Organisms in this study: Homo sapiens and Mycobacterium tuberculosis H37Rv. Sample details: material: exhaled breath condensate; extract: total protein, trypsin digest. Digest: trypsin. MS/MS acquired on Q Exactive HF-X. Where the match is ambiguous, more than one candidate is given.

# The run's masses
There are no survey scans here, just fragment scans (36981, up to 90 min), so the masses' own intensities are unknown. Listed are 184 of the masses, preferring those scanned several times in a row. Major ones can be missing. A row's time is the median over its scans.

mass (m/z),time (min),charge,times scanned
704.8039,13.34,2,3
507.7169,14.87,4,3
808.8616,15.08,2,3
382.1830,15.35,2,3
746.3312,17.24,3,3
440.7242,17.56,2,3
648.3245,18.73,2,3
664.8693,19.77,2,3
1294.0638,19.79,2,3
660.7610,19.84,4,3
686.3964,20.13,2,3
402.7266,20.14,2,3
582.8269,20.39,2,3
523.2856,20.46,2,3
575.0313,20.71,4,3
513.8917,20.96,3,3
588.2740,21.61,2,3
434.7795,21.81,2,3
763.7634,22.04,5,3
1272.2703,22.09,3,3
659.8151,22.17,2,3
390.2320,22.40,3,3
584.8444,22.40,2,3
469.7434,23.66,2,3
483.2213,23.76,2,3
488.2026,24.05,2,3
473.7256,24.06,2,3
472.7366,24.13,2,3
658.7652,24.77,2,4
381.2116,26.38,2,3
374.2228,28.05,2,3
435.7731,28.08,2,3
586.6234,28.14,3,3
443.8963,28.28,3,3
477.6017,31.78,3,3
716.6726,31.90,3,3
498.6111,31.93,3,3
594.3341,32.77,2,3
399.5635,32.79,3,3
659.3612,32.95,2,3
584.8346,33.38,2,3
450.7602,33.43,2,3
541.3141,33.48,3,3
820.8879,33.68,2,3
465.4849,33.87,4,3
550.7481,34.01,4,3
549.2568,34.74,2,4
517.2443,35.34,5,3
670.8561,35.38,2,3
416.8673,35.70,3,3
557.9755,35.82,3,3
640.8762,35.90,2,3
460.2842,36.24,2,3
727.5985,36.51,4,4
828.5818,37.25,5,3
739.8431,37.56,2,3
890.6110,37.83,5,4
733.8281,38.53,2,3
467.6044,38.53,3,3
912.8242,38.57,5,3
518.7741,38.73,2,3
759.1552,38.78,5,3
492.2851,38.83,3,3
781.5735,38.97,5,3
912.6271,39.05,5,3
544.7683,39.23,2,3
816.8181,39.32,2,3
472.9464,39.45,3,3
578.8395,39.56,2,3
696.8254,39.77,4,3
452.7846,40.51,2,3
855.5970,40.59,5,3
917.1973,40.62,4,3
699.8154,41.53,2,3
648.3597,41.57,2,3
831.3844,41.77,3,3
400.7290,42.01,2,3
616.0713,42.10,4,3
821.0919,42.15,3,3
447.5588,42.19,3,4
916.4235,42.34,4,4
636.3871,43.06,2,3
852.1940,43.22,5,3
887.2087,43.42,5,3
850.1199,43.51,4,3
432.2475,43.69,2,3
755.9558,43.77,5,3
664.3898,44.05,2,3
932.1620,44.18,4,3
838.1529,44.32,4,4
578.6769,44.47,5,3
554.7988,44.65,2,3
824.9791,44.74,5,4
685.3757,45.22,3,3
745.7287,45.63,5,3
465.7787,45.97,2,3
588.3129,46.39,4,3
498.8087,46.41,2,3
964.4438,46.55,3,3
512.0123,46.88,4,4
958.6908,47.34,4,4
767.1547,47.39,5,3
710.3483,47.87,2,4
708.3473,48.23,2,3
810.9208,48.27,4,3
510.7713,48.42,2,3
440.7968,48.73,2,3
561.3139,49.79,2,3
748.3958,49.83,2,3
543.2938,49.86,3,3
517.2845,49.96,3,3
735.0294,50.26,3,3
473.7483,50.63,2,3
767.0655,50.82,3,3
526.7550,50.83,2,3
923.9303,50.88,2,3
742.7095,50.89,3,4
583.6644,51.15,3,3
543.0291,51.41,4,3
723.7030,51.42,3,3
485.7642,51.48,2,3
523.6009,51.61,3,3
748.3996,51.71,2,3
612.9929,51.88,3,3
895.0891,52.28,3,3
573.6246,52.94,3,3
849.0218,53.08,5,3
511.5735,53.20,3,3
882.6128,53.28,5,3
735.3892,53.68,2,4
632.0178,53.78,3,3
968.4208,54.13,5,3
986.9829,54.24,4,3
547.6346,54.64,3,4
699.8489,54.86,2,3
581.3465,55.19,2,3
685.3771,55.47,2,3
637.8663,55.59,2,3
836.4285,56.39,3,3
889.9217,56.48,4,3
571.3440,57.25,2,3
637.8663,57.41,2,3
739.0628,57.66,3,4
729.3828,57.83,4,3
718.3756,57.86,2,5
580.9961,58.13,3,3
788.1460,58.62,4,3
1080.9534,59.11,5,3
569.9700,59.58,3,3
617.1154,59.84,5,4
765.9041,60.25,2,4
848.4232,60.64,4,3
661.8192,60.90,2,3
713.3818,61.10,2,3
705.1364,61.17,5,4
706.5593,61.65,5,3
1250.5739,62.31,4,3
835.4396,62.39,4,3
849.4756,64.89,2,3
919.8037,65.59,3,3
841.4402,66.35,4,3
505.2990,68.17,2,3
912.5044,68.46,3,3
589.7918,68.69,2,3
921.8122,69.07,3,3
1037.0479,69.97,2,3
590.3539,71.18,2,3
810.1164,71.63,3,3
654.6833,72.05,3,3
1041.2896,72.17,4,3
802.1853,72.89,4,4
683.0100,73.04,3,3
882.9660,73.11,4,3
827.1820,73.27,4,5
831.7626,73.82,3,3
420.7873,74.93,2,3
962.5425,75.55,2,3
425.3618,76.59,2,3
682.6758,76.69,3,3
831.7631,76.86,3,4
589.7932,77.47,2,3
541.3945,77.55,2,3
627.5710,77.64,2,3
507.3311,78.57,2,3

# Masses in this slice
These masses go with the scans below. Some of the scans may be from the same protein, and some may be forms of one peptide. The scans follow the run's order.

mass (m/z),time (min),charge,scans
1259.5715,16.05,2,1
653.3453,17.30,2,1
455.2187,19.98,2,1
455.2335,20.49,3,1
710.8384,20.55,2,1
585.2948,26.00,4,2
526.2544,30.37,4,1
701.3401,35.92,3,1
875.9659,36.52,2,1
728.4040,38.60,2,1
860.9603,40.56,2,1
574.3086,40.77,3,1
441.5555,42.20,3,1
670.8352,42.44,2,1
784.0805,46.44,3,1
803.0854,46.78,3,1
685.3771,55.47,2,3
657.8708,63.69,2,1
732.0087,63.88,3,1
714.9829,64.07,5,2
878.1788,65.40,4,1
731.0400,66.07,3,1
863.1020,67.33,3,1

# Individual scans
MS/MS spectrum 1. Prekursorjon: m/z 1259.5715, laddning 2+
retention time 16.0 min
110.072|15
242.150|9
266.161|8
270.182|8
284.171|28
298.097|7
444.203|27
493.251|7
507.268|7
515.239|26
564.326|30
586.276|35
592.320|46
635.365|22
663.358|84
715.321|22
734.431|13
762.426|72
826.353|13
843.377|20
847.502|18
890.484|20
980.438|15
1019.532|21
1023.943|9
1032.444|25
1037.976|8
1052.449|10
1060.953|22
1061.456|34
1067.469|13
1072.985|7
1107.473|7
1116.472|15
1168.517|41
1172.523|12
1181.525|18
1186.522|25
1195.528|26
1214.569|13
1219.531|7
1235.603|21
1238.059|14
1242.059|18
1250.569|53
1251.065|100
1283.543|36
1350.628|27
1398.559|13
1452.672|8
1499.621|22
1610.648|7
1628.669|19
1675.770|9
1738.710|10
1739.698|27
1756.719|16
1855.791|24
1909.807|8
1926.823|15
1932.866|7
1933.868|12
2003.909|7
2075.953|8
Potential peptides:
1) GVLQGHAVQETDDTSHQEAAC[+57.0215]HK	99%
Ions assigned:
m/z 110.072: H immonium
m/z 242.150: int. LQ
m/z 266.161: y2-H2O
m/z 270.182: b3
m/z 284.171: y2
m/z 298.097: int. C[+57.0215]H
m/z 444.203: y3
m/z 515.239: y4
m/z 564.326: a6
m/z 586.276: y5
m/z 592.320: b6
m/z 635.365: a7
m/z 663.358: b7
m/z 715.321: y6
m/z 734.431: a8
m/z 762.426: b8
m/z 826.353: y7-NH3
m/z 843.377: y7
m/z 890.484: b9
m/z 980.438: y8
m/z 1019.532: b10
m/z 1032.444: y18++
m/z 1037.976: b20++
m/z 1052.449: y19-NH3++
m/z 1060.953: y19++
m/z 1061.456: y19++ isotope
m/z 1067.469: y9
m/z 1116.472: y20-NH3++
m/z 1168.517: y10
m/z 1172.523: y21-H2O++
m/z 1181.525: y21++
m/z 1186.522: b22++
m/z 1235.603: b12
m/z 1250.569: parent-H2O++
m/z 1251.065: parent-NH3++
m/z 1283.543: y11
m/z 1350.628: b13
m/z 1398.559: y12
m/z 1499.621: y13
m/z 1610.648: y14-H2O
m/z 1628.669: y14
m/z 1675.770: b16
m/z 1738.710: y15-H2O
m/z 1739.698: y15-NH3
m/z 1756.719: y15
m/z 1855.791: y16
m/z 1909.807: y17-NH3
m/z 1926.823: y17
m/z 1932.866: b18
m/z 1933.868: b18 isotope
m/z 2003.909: b19

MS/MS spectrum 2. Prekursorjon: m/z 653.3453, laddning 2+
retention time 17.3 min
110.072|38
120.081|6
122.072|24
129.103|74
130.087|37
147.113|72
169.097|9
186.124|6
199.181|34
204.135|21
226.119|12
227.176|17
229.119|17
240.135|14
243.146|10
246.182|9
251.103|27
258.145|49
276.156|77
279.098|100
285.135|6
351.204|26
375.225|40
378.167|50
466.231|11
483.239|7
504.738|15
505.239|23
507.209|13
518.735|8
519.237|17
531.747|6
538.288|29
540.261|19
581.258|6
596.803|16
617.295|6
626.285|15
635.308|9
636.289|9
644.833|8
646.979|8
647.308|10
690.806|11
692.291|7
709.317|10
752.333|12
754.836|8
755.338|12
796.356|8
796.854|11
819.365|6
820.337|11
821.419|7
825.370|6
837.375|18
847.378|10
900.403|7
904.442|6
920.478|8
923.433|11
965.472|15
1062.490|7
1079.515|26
Potential peptides:
1) ILNKQQDDFGK	99%
Ions assigned:
m/z 120.081: F immonium
m/z 129.103: y1-H2O
m/z 130.087: y1-NH3
m/z 147.113: y1
m/z 186.124: y2-H2O
m/z 199.181: a2
m/z 204.135: y2
m/z 227.176: b2
m/z 351.204: y3
m/z 466.231: y4
m/z 483.239: y8++
m/z 531.747: y9-NH3++
m/z 540.261: y9++
m/z 581.258: y5
m/z 596.803: y10++
m/z 644.833: parent-NH3++
m/z 692.291: y6-NH3
m/z 709.317: y6
m/z 819.365: y7-H2O
m/z 837.375: y7
m/z 965.472: y8
m/z 1062.490: y9-NH3
m/z 1079.515: y9

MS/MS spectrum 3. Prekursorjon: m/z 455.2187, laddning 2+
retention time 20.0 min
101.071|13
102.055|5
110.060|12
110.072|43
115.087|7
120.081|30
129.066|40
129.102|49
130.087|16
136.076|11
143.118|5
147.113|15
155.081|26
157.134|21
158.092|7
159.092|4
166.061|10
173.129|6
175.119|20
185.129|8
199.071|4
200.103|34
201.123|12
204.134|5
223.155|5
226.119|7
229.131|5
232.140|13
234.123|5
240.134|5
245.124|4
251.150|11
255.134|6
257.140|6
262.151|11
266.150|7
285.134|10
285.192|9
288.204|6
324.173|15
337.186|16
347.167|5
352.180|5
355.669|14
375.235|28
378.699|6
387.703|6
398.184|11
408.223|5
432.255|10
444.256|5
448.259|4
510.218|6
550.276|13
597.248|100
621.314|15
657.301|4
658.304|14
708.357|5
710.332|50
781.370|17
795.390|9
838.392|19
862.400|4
Potential peptides:
1) AGALC[+119.0041]LSR	90%
Ions assigned:
m/z 101.071: a2
m/z 129.066: b2
m/z 158.092: y1-NH3
m/z 175.119: y1
m/z 200.103: b3
m/z 245.124: y2-NH3
m/z 262.151: y2
m/z 355.669: y5++
m/z 375.235: y3
m/z 597.248: y4
m/z 710.332: y5
m/z 781.370: y6
m/z 838.392: y7

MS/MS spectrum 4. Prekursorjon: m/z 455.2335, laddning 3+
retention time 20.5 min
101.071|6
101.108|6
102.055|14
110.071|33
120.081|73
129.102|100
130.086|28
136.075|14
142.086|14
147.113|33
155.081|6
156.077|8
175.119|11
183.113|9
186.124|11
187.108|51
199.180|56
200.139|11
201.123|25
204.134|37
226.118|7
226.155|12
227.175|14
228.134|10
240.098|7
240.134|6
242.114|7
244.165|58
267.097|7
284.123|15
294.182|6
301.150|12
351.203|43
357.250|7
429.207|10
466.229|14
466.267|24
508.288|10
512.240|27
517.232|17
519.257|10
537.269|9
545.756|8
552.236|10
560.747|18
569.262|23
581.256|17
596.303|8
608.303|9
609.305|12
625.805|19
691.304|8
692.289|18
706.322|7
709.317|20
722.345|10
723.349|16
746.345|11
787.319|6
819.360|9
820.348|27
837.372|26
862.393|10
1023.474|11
Relative to scan 2, this peptide measures about 58.00 Da heavier. Recurring here: that scan's b2, y1, y2, y3, y4, y5, y6 and y7. Moved by the same mass, divided by the ion's charge: scan 2's y8 to 1023.474, y8++ to 512.240, y9++ to 569.262, y10++ to 625.805.
Potential peptides:
1) ILNK[+58.0055]QQDDFGK	75%
Ions assigned:
m/z 101.071: Q immonium
m/z 101.108: K immonium
m/z 120.081: F immonium
m/z 129.102: y1-H2O
m/z 130.086: y1-NH3
m/z 147.113: y1
m/z 186.124: y2-H2O
m/z 187.108: y2-NH3
m/z 199.180: a2
m/z 200.139: int. LN-CO
m/z 204.134: y2
m/z 227.175: b2
m/z 228.134: int. LN
m/z 301.150: int. NK[+58.0055]
m/z 351.203: y3
m/z 429.207: int. NK[+58.0055]Q
m/z 466.229: y4
m/z 512.240: y8++
m/z 560.747: y9-NH3++
m/z 569.262: y9++
m/z 581.256: y5
m/z 625.805: y10++
m/z 691.304: y6-H2O
m/z 692.289: y6-NH3
m/z 709.317: y6
m/z 819.360: y7-H2O
m/z 820.348: y7-NH3
m/z 837.372: y7
m/z 1023.474: y8

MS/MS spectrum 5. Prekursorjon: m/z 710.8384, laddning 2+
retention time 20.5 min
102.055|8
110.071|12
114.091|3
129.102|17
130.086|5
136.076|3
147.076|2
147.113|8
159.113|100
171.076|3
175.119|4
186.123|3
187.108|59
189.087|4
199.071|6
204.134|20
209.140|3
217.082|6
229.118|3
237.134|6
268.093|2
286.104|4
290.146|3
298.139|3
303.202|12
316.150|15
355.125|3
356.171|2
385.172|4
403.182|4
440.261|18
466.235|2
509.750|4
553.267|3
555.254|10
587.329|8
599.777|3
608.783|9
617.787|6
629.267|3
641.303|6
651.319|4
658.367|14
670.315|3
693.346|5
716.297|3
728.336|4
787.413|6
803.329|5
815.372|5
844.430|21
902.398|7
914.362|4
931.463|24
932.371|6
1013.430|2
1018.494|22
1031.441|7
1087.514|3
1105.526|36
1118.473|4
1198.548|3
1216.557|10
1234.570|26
Potential peptides:
1) SVESSSGEAFHVGK	99%
Ions assigned:
m/z 102.055: E immonium
m/z 110.071: H immonium
m/z 129.102: y1-H2O
m/z 130.086: y1-NH3
m/z 147.113: y1
m/z 159.113: a2
m/z 186.123: y2-H2O
m/z 187.108: b2
m/z 189.087: int. ES-CO
m/z 199.071: int. ES-H2O
m/z 204.134: y2
m/z 209.140: int. HV-CO
m/z 217.082: int. ES
m/z 229.118: int. VE
m/z 237.134: int. HV
m/z 298.139: b3-H2O
m/z 303.202: y3
m/z 316.150: b3
m/z 356.171: int. AFH
m/z 385.172: b4-H2O
m/z 403.182: b4
m/z 440.261: y4
m/z 466.235: y9++
m/z 509.750: y10++
m/z 553.267: y11++
m/z 587.329: y5
m/z 608.783: y12-H2O++
m/z 617.787: y12++
m/z 658.367: y6
m/z 787.413: y7
m/z 844.430: y8
m/z 931.463: y9
m/z 1018.494: y10
m/z 1087.514: y11-H2O
m/z 1105.526: y11
m/z 1118.473: b11
m/z 1216.557: y12-H2O
m/z 1234.570: y12

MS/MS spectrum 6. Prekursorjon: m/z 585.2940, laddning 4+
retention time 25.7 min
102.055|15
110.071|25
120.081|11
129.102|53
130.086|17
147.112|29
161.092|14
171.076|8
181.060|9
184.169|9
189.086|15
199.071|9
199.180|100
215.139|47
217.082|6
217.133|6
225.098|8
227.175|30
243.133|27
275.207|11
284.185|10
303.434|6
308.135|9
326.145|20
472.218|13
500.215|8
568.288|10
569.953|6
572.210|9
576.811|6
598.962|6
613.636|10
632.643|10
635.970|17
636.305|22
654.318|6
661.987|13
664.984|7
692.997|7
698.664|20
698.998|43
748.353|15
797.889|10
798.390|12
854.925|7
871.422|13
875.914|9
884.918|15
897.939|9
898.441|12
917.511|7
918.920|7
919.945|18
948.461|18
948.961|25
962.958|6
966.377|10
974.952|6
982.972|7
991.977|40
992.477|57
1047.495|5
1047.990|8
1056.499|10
Potential peptides:
1) ILESGPFVSCVKKTSHM[+15.9949]DCIK	85%
2) ILESGPFVSCVKKTSH[+15.9949]MDCIK	5%
Ions assigned under the best match:
m/z 102.055: E immonium
m/z 110.071: H immonium
m/z 120.081: F immonium
m/z 129.102: y1-H2O
m/z 130.086: y1-NH3
m/z 147.112: y1
m/z 199.180: a2
m/z 227.175: b2
m/z 308.135: int. TSH-H2O
m/z 326.145: int. TSH
m/z 613.636: y16+++
m/z 632.643: y17+++
m/z 748.353: y13++
m/z 797.889: y14++
m/z 798.390: y14++ isotope
m/z 871.422: y15++
m/z 919.945: y16++
m/z 948.461: y17++
m/z 948.961: y17++ isotope
m/z 982.972: y18-H2O++
m/z 991.977: y18++
m/z 992.477: y18++ isotope
m/z 1047.495: y19-H2O++
m/z 1047.990: y19-NH3++
m/z 1056.499: y19++

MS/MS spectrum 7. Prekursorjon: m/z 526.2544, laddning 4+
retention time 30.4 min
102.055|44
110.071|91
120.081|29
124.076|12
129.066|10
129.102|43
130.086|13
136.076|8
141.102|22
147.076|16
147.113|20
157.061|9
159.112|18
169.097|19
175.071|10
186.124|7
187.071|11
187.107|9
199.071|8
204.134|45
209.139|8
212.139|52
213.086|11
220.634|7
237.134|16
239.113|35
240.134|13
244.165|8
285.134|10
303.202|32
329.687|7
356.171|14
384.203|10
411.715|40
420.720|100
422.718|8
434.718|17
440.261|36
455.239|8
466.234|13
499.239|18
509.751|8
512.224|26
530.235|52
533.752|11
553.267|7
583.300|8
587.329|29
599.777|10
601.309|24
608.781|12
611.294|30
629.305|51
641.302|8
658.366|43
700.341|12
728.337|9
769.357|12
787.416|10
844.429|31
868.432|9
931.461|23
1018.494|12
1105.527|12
Potential peptides: none found

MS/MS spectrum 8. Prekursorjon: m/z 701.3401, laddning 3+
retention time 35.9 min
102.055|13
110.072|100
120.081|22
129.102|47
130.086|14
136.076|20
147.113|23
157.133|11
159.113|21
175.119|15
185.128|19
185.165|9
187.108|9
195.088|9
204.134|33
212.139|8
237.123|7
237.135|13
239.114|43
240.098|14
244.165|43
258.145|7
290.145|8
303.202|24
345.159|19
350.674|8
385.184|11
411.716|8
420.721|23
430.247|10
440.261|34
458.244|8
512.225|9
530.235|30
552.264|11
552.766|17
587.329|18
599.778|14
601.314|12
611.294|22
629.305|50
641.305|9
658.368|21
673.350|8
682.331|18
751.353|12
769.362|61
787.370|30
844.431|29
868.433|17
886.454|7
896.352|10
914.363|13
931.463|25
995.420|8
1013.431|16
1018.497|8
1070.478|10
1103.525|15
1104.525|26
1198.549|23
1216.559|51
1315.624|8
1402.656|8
Potential peptides:
1) HTFSGVASVES[-18.0106]SSGEAFHVGK	45%
2) HTFSGVASVE[-18.0106]SSSGEAFHVGK	40%
Ions assigned under the best match:
m/z 102.055: E immonium
m/z 110.072: H immonium
m/z 120.081: F immonium
m/z 129.102: y1-H2O
m/z 130.086: y1-NH3
m/z 147.113: y1
m/z 187.108: y2-NH3
m/z 204.134: y2
m/z 237.135: int. HV
m/z 239.114: b2
m/z 258.145: int. VAS
m/z 303.202: y3
m/z 350.674: b7++
m/z 385.184: b8-H2O++
m/z 440.261: y4
m/z 512.225: b5-H2O
m/z 530.235: b5
m/z 587.329: y5
m/z 599.778: y12-H2O++
m/z 611.294: b6-H2O
m/z 629.305: b6
m/z 658.368: y6
m/z 682.331: b7-H2O
m/z 769.362: b8-H2O
m/z 787.370: b8
m/z 844.431: y8
m/z 868.433: b9-H2O
m/z 931.463: y9
m/z 1018.497: y10
m/z 1198.549: y12-H2O
m/z 1216.559: y12
m/z 1315.624: y13
m/z 1402.656: y14

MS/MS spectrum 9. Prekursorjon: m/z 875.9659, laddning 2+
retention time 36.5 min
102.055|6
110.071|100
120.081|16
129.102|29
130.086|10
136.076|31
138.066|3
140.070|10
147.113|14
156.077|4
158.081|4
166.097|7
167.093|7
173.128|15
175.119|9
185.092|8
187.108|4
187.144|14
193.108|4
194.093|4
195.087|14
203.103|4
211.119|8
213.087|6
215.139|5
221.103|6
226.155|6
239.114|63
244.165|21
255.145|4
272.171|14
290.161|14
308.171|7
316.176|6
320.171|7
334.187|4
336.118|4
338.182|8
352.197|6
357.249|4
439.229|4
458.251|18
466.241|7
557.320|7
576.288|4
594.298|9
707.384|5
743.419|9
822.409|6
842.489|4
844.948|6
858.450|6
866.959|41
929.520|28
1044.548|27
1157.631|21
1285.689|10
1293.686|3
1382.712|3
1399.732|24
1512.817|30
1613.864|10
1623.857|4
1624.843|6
Potential peptides:
1) HTLNQIDSVK[+58.0055]VWPR	75%
Ions assigned:
m/z 110.071: H immonium
m/z 175.119: y1
m/z 187.108: int. SV
m/z 187.144: int. TL-CO
m/z 211.119: a2
m/z 215.139: int. TL
m/z 221.103: b2-H2O
m/z 239.114: b2
m/z 255.145: y2-NH3
m/z 272.171: y2
m/z 334.187: b3-H2O
m/z 352.197: b3
m/z 458.251: y3
m/z 466.241: b4
m/z 557.320: y4
m/z 576.288: b5-H2O
m/z 594.298: b5
m/z 707.384: b6
m/z 743.419: y5
m/z 822.409: b7
m/z 842.489: y6
m/z 866.959: parent-H2O++
m/z 929.520: y7
m/z 1044.548: y8
m/z 1157.631: y9
m/z 1285.689: y10
m/z 1293.686: b11
m/z 1382.712: y11-NH3
m/z 1399.732: y11
m/z 1512.817: y12
m/z 1613.864: y13

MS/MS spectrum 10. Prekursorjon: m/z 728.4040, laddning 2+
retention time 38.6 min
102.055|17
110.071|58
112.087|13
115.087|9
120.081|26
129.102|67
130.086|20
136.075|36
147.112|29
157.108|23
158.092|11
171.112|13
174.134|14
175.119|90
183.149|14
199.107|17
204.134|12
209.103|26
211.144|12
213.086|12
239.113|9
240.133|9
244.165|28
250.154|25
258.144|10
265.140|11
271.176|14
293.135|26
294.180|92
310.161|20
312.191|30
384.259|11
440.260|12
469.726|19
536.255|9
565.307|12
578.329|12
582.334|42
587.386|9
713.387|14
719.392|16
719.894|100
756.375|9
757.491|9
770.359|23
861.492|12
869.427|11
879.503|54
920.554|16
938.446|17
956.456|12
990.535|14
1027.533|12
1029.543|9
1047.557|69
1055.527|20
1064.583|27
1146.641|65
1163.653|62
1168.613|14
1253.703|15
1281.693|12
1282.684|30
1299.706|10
Potential peptides:
1) RH[+15.9949]PEYAVSVLLR	90%
Ions assigned:
m/z 102.055: E immonium
m/z 110.071: H immonium
m/z 112.087: R-NH3 immonium
m/z 136.075: Y immonium
m/z 157.108: y1-H2O
m/z 158.092: y1-NH3
m/z 171.112: int. AV
m/z 175.119: y1
m/z 240.133: int. AVS-H2O
m/z 258.144: int. AVS
m/z 271.176: y2-NH3
m/z 293.135: b2-NH3
m/z 310.161: b2
m/z 384.259: y3-NH3
m/z 469.726: b8-H2O++
m/z 536.255: b4
m/z 565.307: y10-NH3++
m/z 587.386: y5
m/z 719.392: parent-H2O++
m/z 719.894: parent-NH3++
m/z 757.491: y7
m/z 770.359: b6
m/z 869.427: b7
m/z 920.554: y8
m/z 938.446: b8-H2O
m/z 956.456: b8
m/z 1027.533: a9
m/z 1055.527: b9
m/z 1146.641: y10
m/z 1168.613: b10
m/z 1253.703: a11
m/z 1281.693: b11
m/z 1282.684: y11-NH3
m/z 1299.706: y11

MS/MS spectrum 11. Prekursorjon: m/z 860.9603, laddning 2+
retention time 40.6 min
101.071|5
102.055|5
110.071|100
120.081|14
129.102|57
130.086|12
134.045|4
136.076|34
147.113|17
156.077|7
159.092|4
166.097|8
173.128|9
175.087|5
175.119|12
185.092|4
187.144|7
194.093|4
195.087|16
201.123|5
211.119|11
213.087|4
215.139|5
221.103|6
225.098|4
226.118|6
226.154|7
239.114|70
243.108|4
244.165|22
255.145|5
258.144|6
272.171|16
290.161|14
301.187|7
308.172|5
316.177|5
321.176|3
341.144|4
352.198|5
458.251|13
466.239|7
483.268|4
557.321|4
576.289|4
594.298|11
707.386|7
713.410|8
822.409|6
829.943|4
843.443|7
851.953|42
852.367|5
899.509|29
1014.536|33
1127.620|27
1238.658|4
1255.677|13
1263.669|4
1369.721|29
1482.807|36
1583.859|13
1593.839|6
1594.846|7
Potential peptides:
1) HTLNQIDSVK[+27.9949]VWPR	90%
Ions assigned:
m/z 101.071: Q immonium
m/z 110.071: H immonium
m/z 159.092: W immonium
m/z 175.119: y1
m/z 187.144: int. TL-CO
m/z 211.119: a2
m/z 215.139: int. TL
m/z 221.103: b2-H2O
m/z 239.114: b2
m/z 243.108: int. NQ
m/z 255.145: y2-NH3
m/z 272.171: y2
m/z 352.198: b3
m/z 458.251: y3
m/z 466.239: b4
m/z 557.321: y4
m/z 576.289: b5-H2O
m/z 594.298: b5
m/z 707.386: b6
m/z 713.410: y5
m/z 822.409: b7
m/z 851.953: parent-H2O++
m/z 899.509: y7
m/z 1014.536: y8
m/z 1127.620: y9
m/z 1238.658: y10-NH3
m/z 1255.677: y10
m/z 1263.669: b11
m/z 1369.721: y11
m/z 1482.807: y12
m/z 1583.859: y13

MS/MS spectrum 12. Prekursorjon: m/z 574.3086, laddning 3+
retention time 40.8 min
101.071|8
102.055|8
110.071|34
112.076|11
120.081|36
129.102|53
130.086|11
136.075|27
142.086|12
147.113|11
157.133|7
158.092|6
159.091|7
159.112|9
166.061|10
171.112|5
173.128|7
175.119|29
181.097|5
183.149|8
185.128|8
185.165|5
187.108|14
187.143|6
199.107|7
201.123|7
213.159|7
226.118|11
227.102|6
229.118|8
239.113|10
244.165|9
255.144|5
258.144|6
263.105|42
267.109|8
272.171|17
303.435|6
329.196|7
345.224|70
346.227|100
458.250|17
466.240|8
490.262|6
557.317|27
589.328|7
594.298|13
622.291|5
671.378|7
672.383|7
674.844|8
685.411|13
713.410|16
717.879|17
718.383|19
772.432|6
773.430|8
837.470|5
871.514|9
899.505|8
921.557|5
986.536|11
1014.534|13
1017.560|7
Same neutral mass as scan 11, at another charge and at about the same time. Shared peaks include that scan's b5, y1, y2, y3, y4, y5, y7 and y8.
Potential peptides:
1) HTLNQIDSVK[+27.9949]VWPR	55%
2) HTLNQIDS[+27.9949]VKVWPR	25%
Ions assigned under the best match:
m/z 101.071: Q immonium
m/z 110.071: H immonium
m/z 158.092: y1-NH3
m/z 159.091: W immonium
m/z 175.119: y1
m/z 239.113: b2
m/z 255.144: y2-NH3
m/z 272.171: y2
m/z 458.250: y3
m/z 466.240: b4
m/z 557.317: y4
m/z 594.298: b5
m/z 713.410: y5
m/z 899.505: y7
m/z 1014.534: y8

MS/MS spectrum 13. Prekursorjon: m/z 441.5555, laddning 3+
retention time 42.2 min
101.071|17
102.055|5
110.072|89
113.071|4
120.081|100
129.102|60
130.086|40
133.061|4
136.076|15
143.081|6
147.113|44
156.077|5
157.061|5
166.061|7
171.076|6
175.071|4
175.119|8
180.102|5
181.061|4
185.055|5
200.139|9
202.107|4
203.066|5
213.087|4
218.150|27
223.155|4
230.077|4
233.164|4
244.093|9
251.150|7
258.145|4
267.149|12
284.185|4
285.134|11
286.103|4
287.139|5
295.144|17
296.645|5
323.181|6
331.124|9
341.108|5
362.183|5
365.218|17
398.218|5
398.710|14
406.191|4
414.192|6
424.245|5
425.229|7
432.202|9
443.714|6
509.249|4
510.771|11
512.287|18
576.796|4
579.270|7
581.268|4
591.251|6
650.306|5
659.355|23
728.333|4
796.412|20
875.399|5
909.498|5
Potential peptides:
1) TS[-18.0106]DQIHFFFAK	55%
2) T[-18.0106]SDQIHFFFAK	30%
Source protein: Antithrombin-III (SERPINC1, P01008)
Ions assigned under the best match:
m/z 101.071: Q immonium
m/z 110.072: H immonium
m/z 120.081: F immonium
m/z 129.102: y1-H2O
m/z 130.086: y1-NH3
m/z 143.081: a2
m/z 147.113: y1
m/z 157.061: int. S[-18.0106]D-CO
m/z 171.076: b2
m/z 185.055: int. S[-18.0106]D
m/z 200.139: y2-H2O
m/z 218.150: y2
m/z 223.155: int. IH-CO
m/z 244.093: int. DQ
m/z 251.150: int. IH
m/z 267.149: int. FF-CO
m/z 285.134: int. HF
m/z 286.103: b3
m/z 295.144: int. FF
m/z 365.218: y3
m/z 398.218: int. IHF
m/z 398.710: y6++
m/z 406.191: b7++
m/z 432.202: int. HFF
m/z 510.771: y8-NH3++
m/z 512.287: y4
m/z 576.796: y9++
m/z 579.270: int. HFFF
m/z 659.355: y5
m/z 796.412: y6
m/z 909.498: y7

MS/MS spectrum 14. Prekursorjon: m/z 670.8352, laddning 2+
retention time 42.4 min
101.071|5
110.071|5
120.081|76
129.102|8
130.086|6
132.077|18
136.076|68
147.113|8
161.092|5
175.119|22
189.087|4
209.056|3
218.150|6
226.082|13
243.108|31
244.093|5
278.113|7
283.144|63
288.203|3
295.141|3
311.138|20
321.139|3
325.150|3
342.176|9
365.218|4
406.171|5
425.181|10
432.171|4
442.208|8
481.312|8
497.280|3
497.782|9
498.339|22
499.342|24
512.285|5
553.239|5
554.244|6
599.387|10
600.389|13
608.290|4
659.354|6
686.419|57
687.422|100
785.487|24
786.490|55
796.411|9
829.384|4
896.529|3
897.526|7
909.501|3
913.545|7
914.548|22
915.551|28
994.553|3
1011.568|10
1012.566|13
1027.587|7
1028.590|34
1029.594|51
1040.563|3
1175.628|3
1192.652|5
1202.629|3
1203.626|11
Potential peptides:
1) TSDQIHFFFAK	90%
Source protein: Antithrombin-III (SERPINC1, P01008)
Ions assigned:
m/z 101.071: Q immonium
m/z 110.071: H immonium
m/z 120.081: F immonium
m/z 129.102: y1-H2O
m/z 130.086: y1-NH3
m/z 147.113: y1
m/z 161.092: a2
m/z 189.087: b2
m/z 218.150: y2
m/z 365.218: y3
m/z 432.171: b4
m/z 512.285: y4
m/z 659.354: y5
m/z 796.411: y6
m/z 829.384: b7
m/z 909.501: y7
Looks chimeric with: FYNQVSTPLLR (2+, m/z 669.36): y1 175.119, y2 288.203, b2 311.138, b3 425.181, y4 498.339, b4 553.239, y5 599.387, y6 686.419, y7 785.487, y8 913.545, y9 1027.587

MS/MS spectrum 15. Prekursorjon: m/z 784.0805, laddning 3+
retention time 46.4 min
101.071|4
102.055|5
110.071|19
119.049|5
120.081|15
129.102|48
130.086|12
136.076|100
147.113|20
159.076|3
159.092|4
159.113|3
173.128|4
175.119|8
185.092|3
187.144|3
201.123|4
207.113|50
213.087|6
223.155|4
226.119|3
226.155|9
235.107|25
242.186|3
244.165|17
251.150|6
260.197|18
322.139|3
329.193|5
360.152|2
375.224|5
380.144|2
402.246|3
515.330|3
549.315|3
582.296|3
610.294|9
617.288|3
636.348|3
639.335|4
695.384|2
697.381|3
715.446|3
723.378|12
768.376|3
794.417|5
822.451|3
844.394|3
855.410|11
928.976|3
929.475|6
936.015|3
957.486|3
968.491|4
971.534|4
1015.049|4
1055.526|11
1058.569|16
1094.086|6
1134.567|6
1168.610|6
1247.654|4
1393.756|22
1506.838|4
Potential peptides:
1) YASSANLHLPKLSISETYDLK	99%
Ions assigned:
m/z 102.055: E immonium
m/z 110.071: H immonium
m/z 129.102: y1-H2O
m/z 130.086: y1-NH3
m/z 136.076: Y immonium
m/z 147.113: y1
m/z 159.076: int. AS
m/z 173.128: int. LS-CO
m/z 201.123: int. LS
m/z 207.113: a2
m/z 223.155: int. LH-CO
m/z 226.155: int. PK
m/z 235.107: b2
m/z 242.186: y2-H2O
m/z 251.150: int. LH
m/z 260.197: y2
m/z 322.139: b3
m/z 360.152: int. SSAN
m/z 375.224: y3
m/z 380.144: int. TYD
m/z 639.335: y5
m/z 697.381: y12++
m/z 768.376: y6
m/z 822.451: y14++
m/z 844.394: b8
m/z 855.410: y7
m/z 936.015: y16++
m/z 957.486: b9
m/z 968.491: y8
m/z 971.534: y17++
m/z 1015.049: y18++
m/z 1055.526: y9
m/z 1058.569: y19++
m/z 1094.086: y20++
m/z 1168.610: y10
m/z 1393.756: y12
m/z 1506.838: y13

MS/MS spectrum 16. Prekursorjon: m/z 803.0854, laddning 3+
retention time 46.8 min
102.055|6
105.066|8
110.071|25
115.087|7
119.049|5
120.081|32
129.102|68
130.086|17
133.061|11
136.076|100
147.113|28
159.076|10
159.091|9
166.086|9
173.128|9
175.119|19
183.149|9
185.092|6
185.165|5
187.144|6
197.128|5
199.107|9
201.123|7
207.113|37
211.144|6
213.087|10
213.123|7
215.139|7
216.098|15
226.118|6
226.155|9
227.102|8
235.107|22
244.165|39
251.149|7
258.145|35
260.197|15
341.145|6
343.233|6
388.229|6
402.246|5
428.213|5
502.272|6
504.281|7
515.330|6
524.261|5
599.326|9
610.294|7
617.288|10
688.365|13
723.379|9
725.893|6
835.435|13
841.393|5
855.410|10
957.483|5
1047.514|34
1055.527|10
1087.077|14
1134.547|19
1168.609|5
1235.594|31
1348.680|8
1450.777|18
Potential peptides:
1) YASSANLHLPK[+57.0215]LSISETYDLK	40%
Ions assigned:
m/z 102.055: E immonium
m/z 110.071: H immonium
m/z 129.102: y1-H2O
m/z 130.086: y1-NH3
m/z 136.076: Y immonium
m/z 147.113: y1
m/z 207.113: a2
m/z 235.107: b2
m/z 260.197: y2
m/z 428.213: y7++
m/z 725.893: y12++
m/z 855.410: y7
m/z 957.483: b9
m/z 1055.527: y9
m/z 1087.077: y19++
m/z 1168.609: y10
m/z 1450.777: y12

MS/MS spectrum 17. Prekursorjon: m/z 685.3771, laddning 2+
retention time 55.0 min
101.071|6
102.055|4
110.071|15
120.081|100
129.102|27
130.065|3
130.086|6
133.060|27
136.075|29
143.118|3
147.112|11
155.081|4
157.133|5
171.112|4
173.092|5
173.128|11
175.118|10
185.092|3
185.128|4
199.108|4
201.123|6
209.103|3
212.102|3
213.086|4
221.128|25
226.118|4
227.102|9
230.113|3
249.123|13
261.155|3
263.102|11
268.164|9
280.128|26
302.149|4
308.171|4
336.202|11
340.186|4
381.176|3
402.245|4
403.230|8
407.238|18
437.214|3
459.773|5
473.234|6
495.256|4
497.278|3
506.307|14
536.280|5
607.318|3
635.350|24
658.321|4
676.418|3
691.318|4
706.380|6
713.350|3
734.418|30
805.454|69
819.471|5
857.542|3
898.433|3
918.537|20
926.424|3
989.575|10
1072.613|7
Potential peptides:
1) VVHAVEVALATFN	99%
Ions assigned:
m/z 102.055: E immonium
m/z 110.071: H immonium
m/z 120.081: F immonium
m/z 133.060: y1
m/z 143.118: int. AV-CO
m/z 155.081: int. AT-H2O
m/z 157.133: int. AL-CO
m/z 171.112: int. AV
m/z 173.092: int. AT
m/z 185.128: int. AL
m/z 209.103: int. HA
m/z 221.128: int. TF-CO
m/z 249.123: int. TF
m/z 263.102: y2-NH3
m/z 280.128: y2
m/z 308.171: int. VHA
m/z 336.202: b3
m/z 381.176: y3
m/z 403.230: b8++
m/z 407.238: b4
m/z 437.214: int. HAVE
m/z 459.773: b9++
m/z 506.307: b5
m/z 635.350: b6
m/z 734.418: b7
m/z 805.454: b8
m/z 918.537: b9
m/z 989.575: b10
m/z 1072.613: b11-H2O

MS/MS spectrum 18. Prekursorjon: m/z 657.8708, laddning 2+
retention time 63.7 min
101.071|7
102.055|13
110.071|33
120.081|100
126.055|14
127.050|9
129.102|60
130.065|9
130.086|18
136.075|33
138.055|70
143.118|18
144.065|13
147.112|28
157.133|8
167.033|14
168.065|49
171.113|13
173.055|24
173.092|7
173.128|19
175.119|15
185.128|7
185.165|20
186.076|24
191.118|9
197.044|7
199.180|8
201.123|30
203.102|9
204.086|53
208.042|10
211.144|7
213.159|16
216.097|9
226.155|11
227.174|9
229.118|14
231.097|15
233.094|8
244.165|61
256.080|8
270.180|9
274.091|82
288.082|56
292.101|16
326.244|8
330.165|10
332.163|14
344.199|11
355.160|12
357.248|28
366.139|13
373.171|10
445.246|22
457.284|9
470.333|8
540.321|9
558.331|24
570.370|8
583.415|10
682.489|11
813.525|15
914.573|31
Potential peptides:
1) GDDITMVLILPK	99%
Source protein: Antithrombin-III (SERPINC1, P01008)
Ions assigned:
m/z 129.102: y1-H2O
m/z 130.086: y1-NH3
m/z 147.112: y1
m/z 173.055: b2
m/z 226.155: y2-H2O
m/z 244.165: y2
m/z 288.082: b3
m/z 326.244: int. VLI
m/z 330.165: int. DIT
m/z 332.163: int. TMV
m/z 344.199: int. MVL
m/z 357.248: y3
m/z 445.246: int. ITMV
m/z 457.284: int. MVLI
m/z 470.333: y4
m/z 583.415: y5
m/z 682.489: y6
m/z 813.525: y7
m/z 914.573: y8

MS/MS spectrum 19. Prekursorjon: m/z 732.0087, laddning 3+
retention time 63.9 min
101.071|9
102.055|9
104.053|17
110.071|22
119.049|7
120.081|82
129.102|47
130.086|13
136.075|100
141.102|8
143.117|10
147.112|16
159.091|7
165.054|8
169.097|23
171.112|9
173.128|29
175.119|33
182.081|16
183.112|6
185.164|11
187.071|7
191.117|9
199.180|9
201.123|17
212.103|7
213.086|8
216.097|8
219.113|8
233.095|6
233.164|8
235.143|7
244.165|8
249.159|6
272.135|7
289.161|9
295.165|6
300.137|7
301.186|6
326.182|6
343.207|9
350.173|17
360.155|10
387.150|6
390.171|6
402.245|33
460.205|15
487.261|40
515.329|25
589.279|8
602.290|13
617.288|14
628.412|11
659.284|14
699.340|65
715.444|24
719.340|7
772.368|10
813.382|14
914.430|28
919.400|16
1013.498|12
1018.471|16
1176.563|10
Potential peptides:
1) PAMPFDLM[+15.9949]VYVTNPDGSPAR	90%
Ions assigned:
m/z 104.053: M immonium
m/z 120.081: F immonium
m/z 136.075: Y immonium
m/z 141.102: a2
m/z 169.097: b2
m/z 173.128: int. VT-CO
m/z 175.119: y1
m/z 183.112: int. VT-H2O
m/z 201.123: int. VT
m/z 212.103: int. NP
m/z 213.086: int. PD
m/z 216.097: int. TN
m/z 300.137: b3
m/z 326.182: y3-NH3
m/z 343.207: y3
m/z 350.173: y7++
m/z 360.155: int. PFD
m/z 487.261: y5
m/z 602.290: y6
m/z 659.284: b6
m/z 699.340: y7
m/z 719.340: int. PFDLM[+15.9949]V
m/z 772.368: b7
m/z 813.382: y8
m/z 914.430: y9
m/z 919.400: b8
m/z 1013.498: y10
m/z 1018.471: b9
m/z 1176.563: y11

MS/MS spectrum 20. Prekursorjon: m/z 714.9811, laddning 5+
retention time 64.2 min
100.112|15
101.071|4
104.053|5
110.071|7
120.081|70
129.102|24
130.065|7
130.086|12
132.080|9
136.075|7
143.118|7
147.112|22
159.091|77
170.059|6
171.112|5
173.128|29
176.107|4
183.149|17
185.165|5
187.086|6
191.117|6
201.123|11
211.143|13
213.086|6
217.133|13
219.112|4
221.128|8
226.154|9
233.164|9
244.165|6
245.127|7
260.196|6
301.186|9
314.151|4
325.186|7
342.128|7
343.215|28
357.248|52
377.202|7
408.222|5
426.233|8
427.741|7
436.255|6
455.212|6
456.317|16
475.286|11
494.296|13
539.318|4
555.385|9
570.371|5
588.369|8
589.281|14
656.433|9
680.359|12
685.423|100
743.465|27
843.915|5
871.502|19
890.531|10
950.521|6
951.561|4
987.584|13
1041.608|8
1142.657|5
Potential peptides: no confident match

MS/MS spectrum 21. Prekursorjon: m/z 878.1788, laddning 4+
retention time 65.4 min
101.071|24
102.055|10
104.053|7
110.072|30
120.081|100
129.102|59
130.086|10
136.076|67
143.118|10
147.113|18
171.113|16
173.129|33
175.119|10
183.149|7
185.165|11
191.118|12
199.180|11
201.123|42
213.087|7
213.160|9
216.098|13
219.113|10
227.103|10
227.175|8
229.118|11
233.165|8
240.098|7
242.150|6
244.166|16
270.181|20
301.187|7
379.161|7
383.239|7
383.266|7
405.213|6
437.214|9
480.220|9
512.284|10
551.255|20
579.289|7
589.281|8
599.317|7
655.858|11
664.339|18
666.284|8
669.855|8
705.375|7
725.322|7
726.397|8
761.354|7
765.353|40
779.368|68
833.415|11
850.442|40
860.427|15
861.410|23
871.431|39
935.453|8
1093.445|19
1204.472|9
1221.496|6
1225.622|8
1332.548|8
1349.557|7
Potential peptides:
1) DLGEEHFKGLVLIAFSQYLQQC[+119.0041]PFDEHVK	40%
Ions assigned:
m/z 101.071: Q immonium
m/z 102.055: E immonium
m/z 110.072: H immonium
m/z 120.081: F immonium
m/z 129.102: y1-H2O
m/z 130.086: y1-NH3
m/z 136.076: Y immonium
m/z 147.113: y1
m/z 201.123: a2
m/z 229.118: b2
m/z 270.181: int. GLV
m/z 379.161: int. SQY
m/z 383.239: y3
m/z 383.266: int. GLVL
m/z 405.213: int. QYL
m/z 512.284: y4
m/z 666.284: y10-H2O++
m/z 669.855: b12++
m/z 725.322: int. PFDEHV
m/z 726.397: b13++
m/z 871.431: y7
m/z 1093.445: y8
m/z 1204.472: y9-NH3
m/z 1221.496: y9
m/z 1225.622: b11
m/z 1332.548: y10-NH3
m/z 1349.557: y10

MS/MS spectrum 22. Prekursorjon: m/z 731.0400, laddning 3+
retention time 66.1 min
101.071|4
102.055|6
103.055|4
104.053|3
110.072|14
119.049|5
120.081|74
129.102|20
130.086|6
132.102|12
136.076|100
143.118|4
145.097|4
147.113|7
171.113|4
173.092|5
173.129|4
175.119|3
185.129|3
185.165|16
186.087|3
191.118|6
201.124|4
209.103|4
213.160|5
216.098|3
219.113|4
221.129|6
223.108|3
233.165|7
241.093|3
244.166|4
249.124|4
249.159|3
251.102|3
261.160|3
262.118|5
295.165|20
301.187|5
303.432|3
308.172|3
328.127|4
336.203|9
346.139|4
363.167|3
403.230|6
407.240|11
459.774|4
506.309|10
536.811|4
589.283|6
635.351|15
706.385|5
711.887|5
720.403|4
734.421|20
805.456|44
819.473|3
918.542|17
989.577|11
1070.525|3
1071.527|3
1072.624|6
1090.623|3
Compared with scan 17, the neutral mass is about 821.36 Da heavier. Shared peaks include scan 17's b5, b6, b7, b8, b8++, b9, b9++ and b10.
Potential peptides:
1) VVHAVEVALATFNAESNGSYL	99%
Ions assigned:
m/z 102.055: E immonium
m/z 110.072: H immonium
m/z 120.081: F immonium
m/z 132.102: y1
m/z 136.076: Y immonium
m/z 143.118: int. AV-CO
m/z 145.097: int. AT-CO
m/z 171.113: int. AV
m/z 173.092: int. AT
m/z 185.129: int. AL
m/z 186.087: int. NA
m/z 209.103: int. HA
m/z 221.129: int. TF-CO
m/z 223.108: int. SY-CO
m/z 249.124: int. TF
m/z 251.102: int. SY
m/z 262.118: int. FN
m/z 295.165: y2
m/z 308.172: int. VHA
m/z 336.203: b3
m/z 363.167: int. TFN
m/z 403.230: b8++
m/z 407.240: b4
m/z 459.774: b9++
m/z 506.309: b5
m/z 536.811: b11-H2O++
m/z 635.351: b6
m/z 711.887: b14++
m/z 734.421: b7
m/z 805.456: b8
m/z 918.542: b9
m/z 989.577: b10
m/z 1072.624: b11-H2O
m/z 1090.623: b11

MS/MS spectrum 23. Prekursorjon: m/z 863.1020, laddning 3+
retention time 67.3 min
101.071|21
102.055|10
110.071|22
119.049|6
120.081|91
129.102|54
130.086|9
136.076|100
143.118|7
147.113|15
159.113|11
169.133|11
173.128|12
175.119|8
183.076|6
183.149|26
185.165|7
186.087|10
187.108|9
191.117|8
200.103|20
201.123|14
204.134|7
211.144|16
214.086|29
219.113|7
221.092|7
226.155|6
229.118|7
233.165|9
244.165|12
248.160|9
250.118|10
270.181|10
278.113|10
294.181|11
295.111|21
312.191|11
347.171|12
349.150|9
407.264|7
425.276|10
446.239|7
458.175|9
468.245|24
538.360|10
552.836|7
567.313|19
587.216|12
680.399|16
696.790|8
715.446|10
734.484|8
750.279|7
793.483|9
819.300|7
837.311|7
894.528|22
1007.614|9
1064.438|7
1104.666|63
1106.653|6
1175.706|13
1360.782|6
Potential peptides:
1) FM[+15.9949]YEYSINYGQAPLTLLVGYTK	99%
Ions assigned:
m/z 101.071: Q immonium
m/z 102.055: E immonium
m/z 120.081: F immonium
m/z 129.102: y1-H2O
m/z 130.086: y1-NH3
m/z 136.076: Y immonium
m/z 147.113: y1
m/z 173.128: int. SI-CO
m/z 183.149: int. PL-CO
m/z 186.087: int. GQ
m/z 200.103: int. QA
m/z 201.123: int. SI
m/z 211.144: int. PL
m/z 221.092: int. YG
m/z 248.160: y2
m/z 250.118: int. NY-CO
m/z 270.181: int. LVG
m/z 278.113: int. NY
m/z 294.181: int. PLT-H2O
m/z 295.111: b2
m/z 312.191: int. PLT
m/z 349.150: int. YGQ
m/z 425.276: int. PLTL
m/z 458.175: b3
m/z 468.245: y4
m/z 538.360: int. PLTLL
m/z 552.836: y10++
m/z 567.313: y5
m/z 587.216: b4
m/z 680.399: y6
m/z 750.279: b5
m/z 793.483: y7
m/z 819.300: b6-H2O
m/z 837.311: b6
m/z 894.528: y8
m/z 1007.614: y9
m/z 1064.438: b8
m/z 1104.666: y10
m/z 1175.706: y11
m/z 1360.782: y13

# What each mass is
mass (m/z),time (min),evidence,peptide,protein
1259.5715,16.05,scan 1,GVLQGHAVQETDDTSHQEAAC[+57.0215]HK,-
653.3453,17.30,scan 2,ILNKQQDDFGK,-
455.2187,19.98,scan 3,AGALC[+119.0041]LSR,-
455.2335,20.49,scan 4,ILNK[+58.0055]QQDDFGK (uncertain),-
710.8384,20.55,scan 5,SVESSSGEAFHVGK,-
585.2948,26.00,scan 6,ILESGPFVSCVKKTSHM[+15.9949]DCIK (site uncertain),-
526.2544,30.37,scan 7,unknown,-
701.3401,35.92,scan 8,HTFSGVASVES[-18.0106]SSGEAFHVGK (site uncertain),-
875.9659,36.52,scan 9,HTLNQIDSVK[+58.0055]VWPR (uncertain),-
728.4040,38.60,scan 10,RH[+15.9949]PEYAVSVLLR,-
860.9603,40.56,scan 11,HTLNQIDSVK[+27.9949]VWPR,-
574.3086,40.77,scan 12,HTLNQIDSVK[+27.9949]VWPR (uncertain),-
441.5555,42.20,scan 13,TS[-18.0106]DQIHFFFAK (site uncertain),SERPINC1
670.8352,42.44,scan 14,TSDQIHFFFAK,SERPINC1
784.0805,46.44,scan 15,YASSANLHLPKLSISETYDLK,-
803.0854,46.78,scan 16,YASSANLHLPK[+57.0215]LSISETYDLK (only a guess),-
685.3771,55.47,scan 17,VVHAVEVALATFN,-
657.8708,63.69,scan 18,GDDITMVLILPK,SERPINC1
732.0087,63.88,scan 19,PAMPFDLM[+15.9949]VYVTNPDGSPAR,-
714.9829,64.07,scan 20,unknown,-
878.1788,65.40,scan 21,DLGEEHFKGLVLIAFSQYLQQC[+119.0041]PFDEHVK (only a guess),-
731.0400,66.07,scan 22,VVHAVEVALATFNAESNGSYL,-
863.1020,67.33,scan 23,FM[+15.9949]YEYSINYGQAPLTLLVGYTK,-

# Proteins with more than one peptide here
- Scans 13, 14 and 18: 2 peptides of Antithrombin-III (SERPINC1, P01008). These scans cover residues 147-157 and 308-319 of its 464 residues.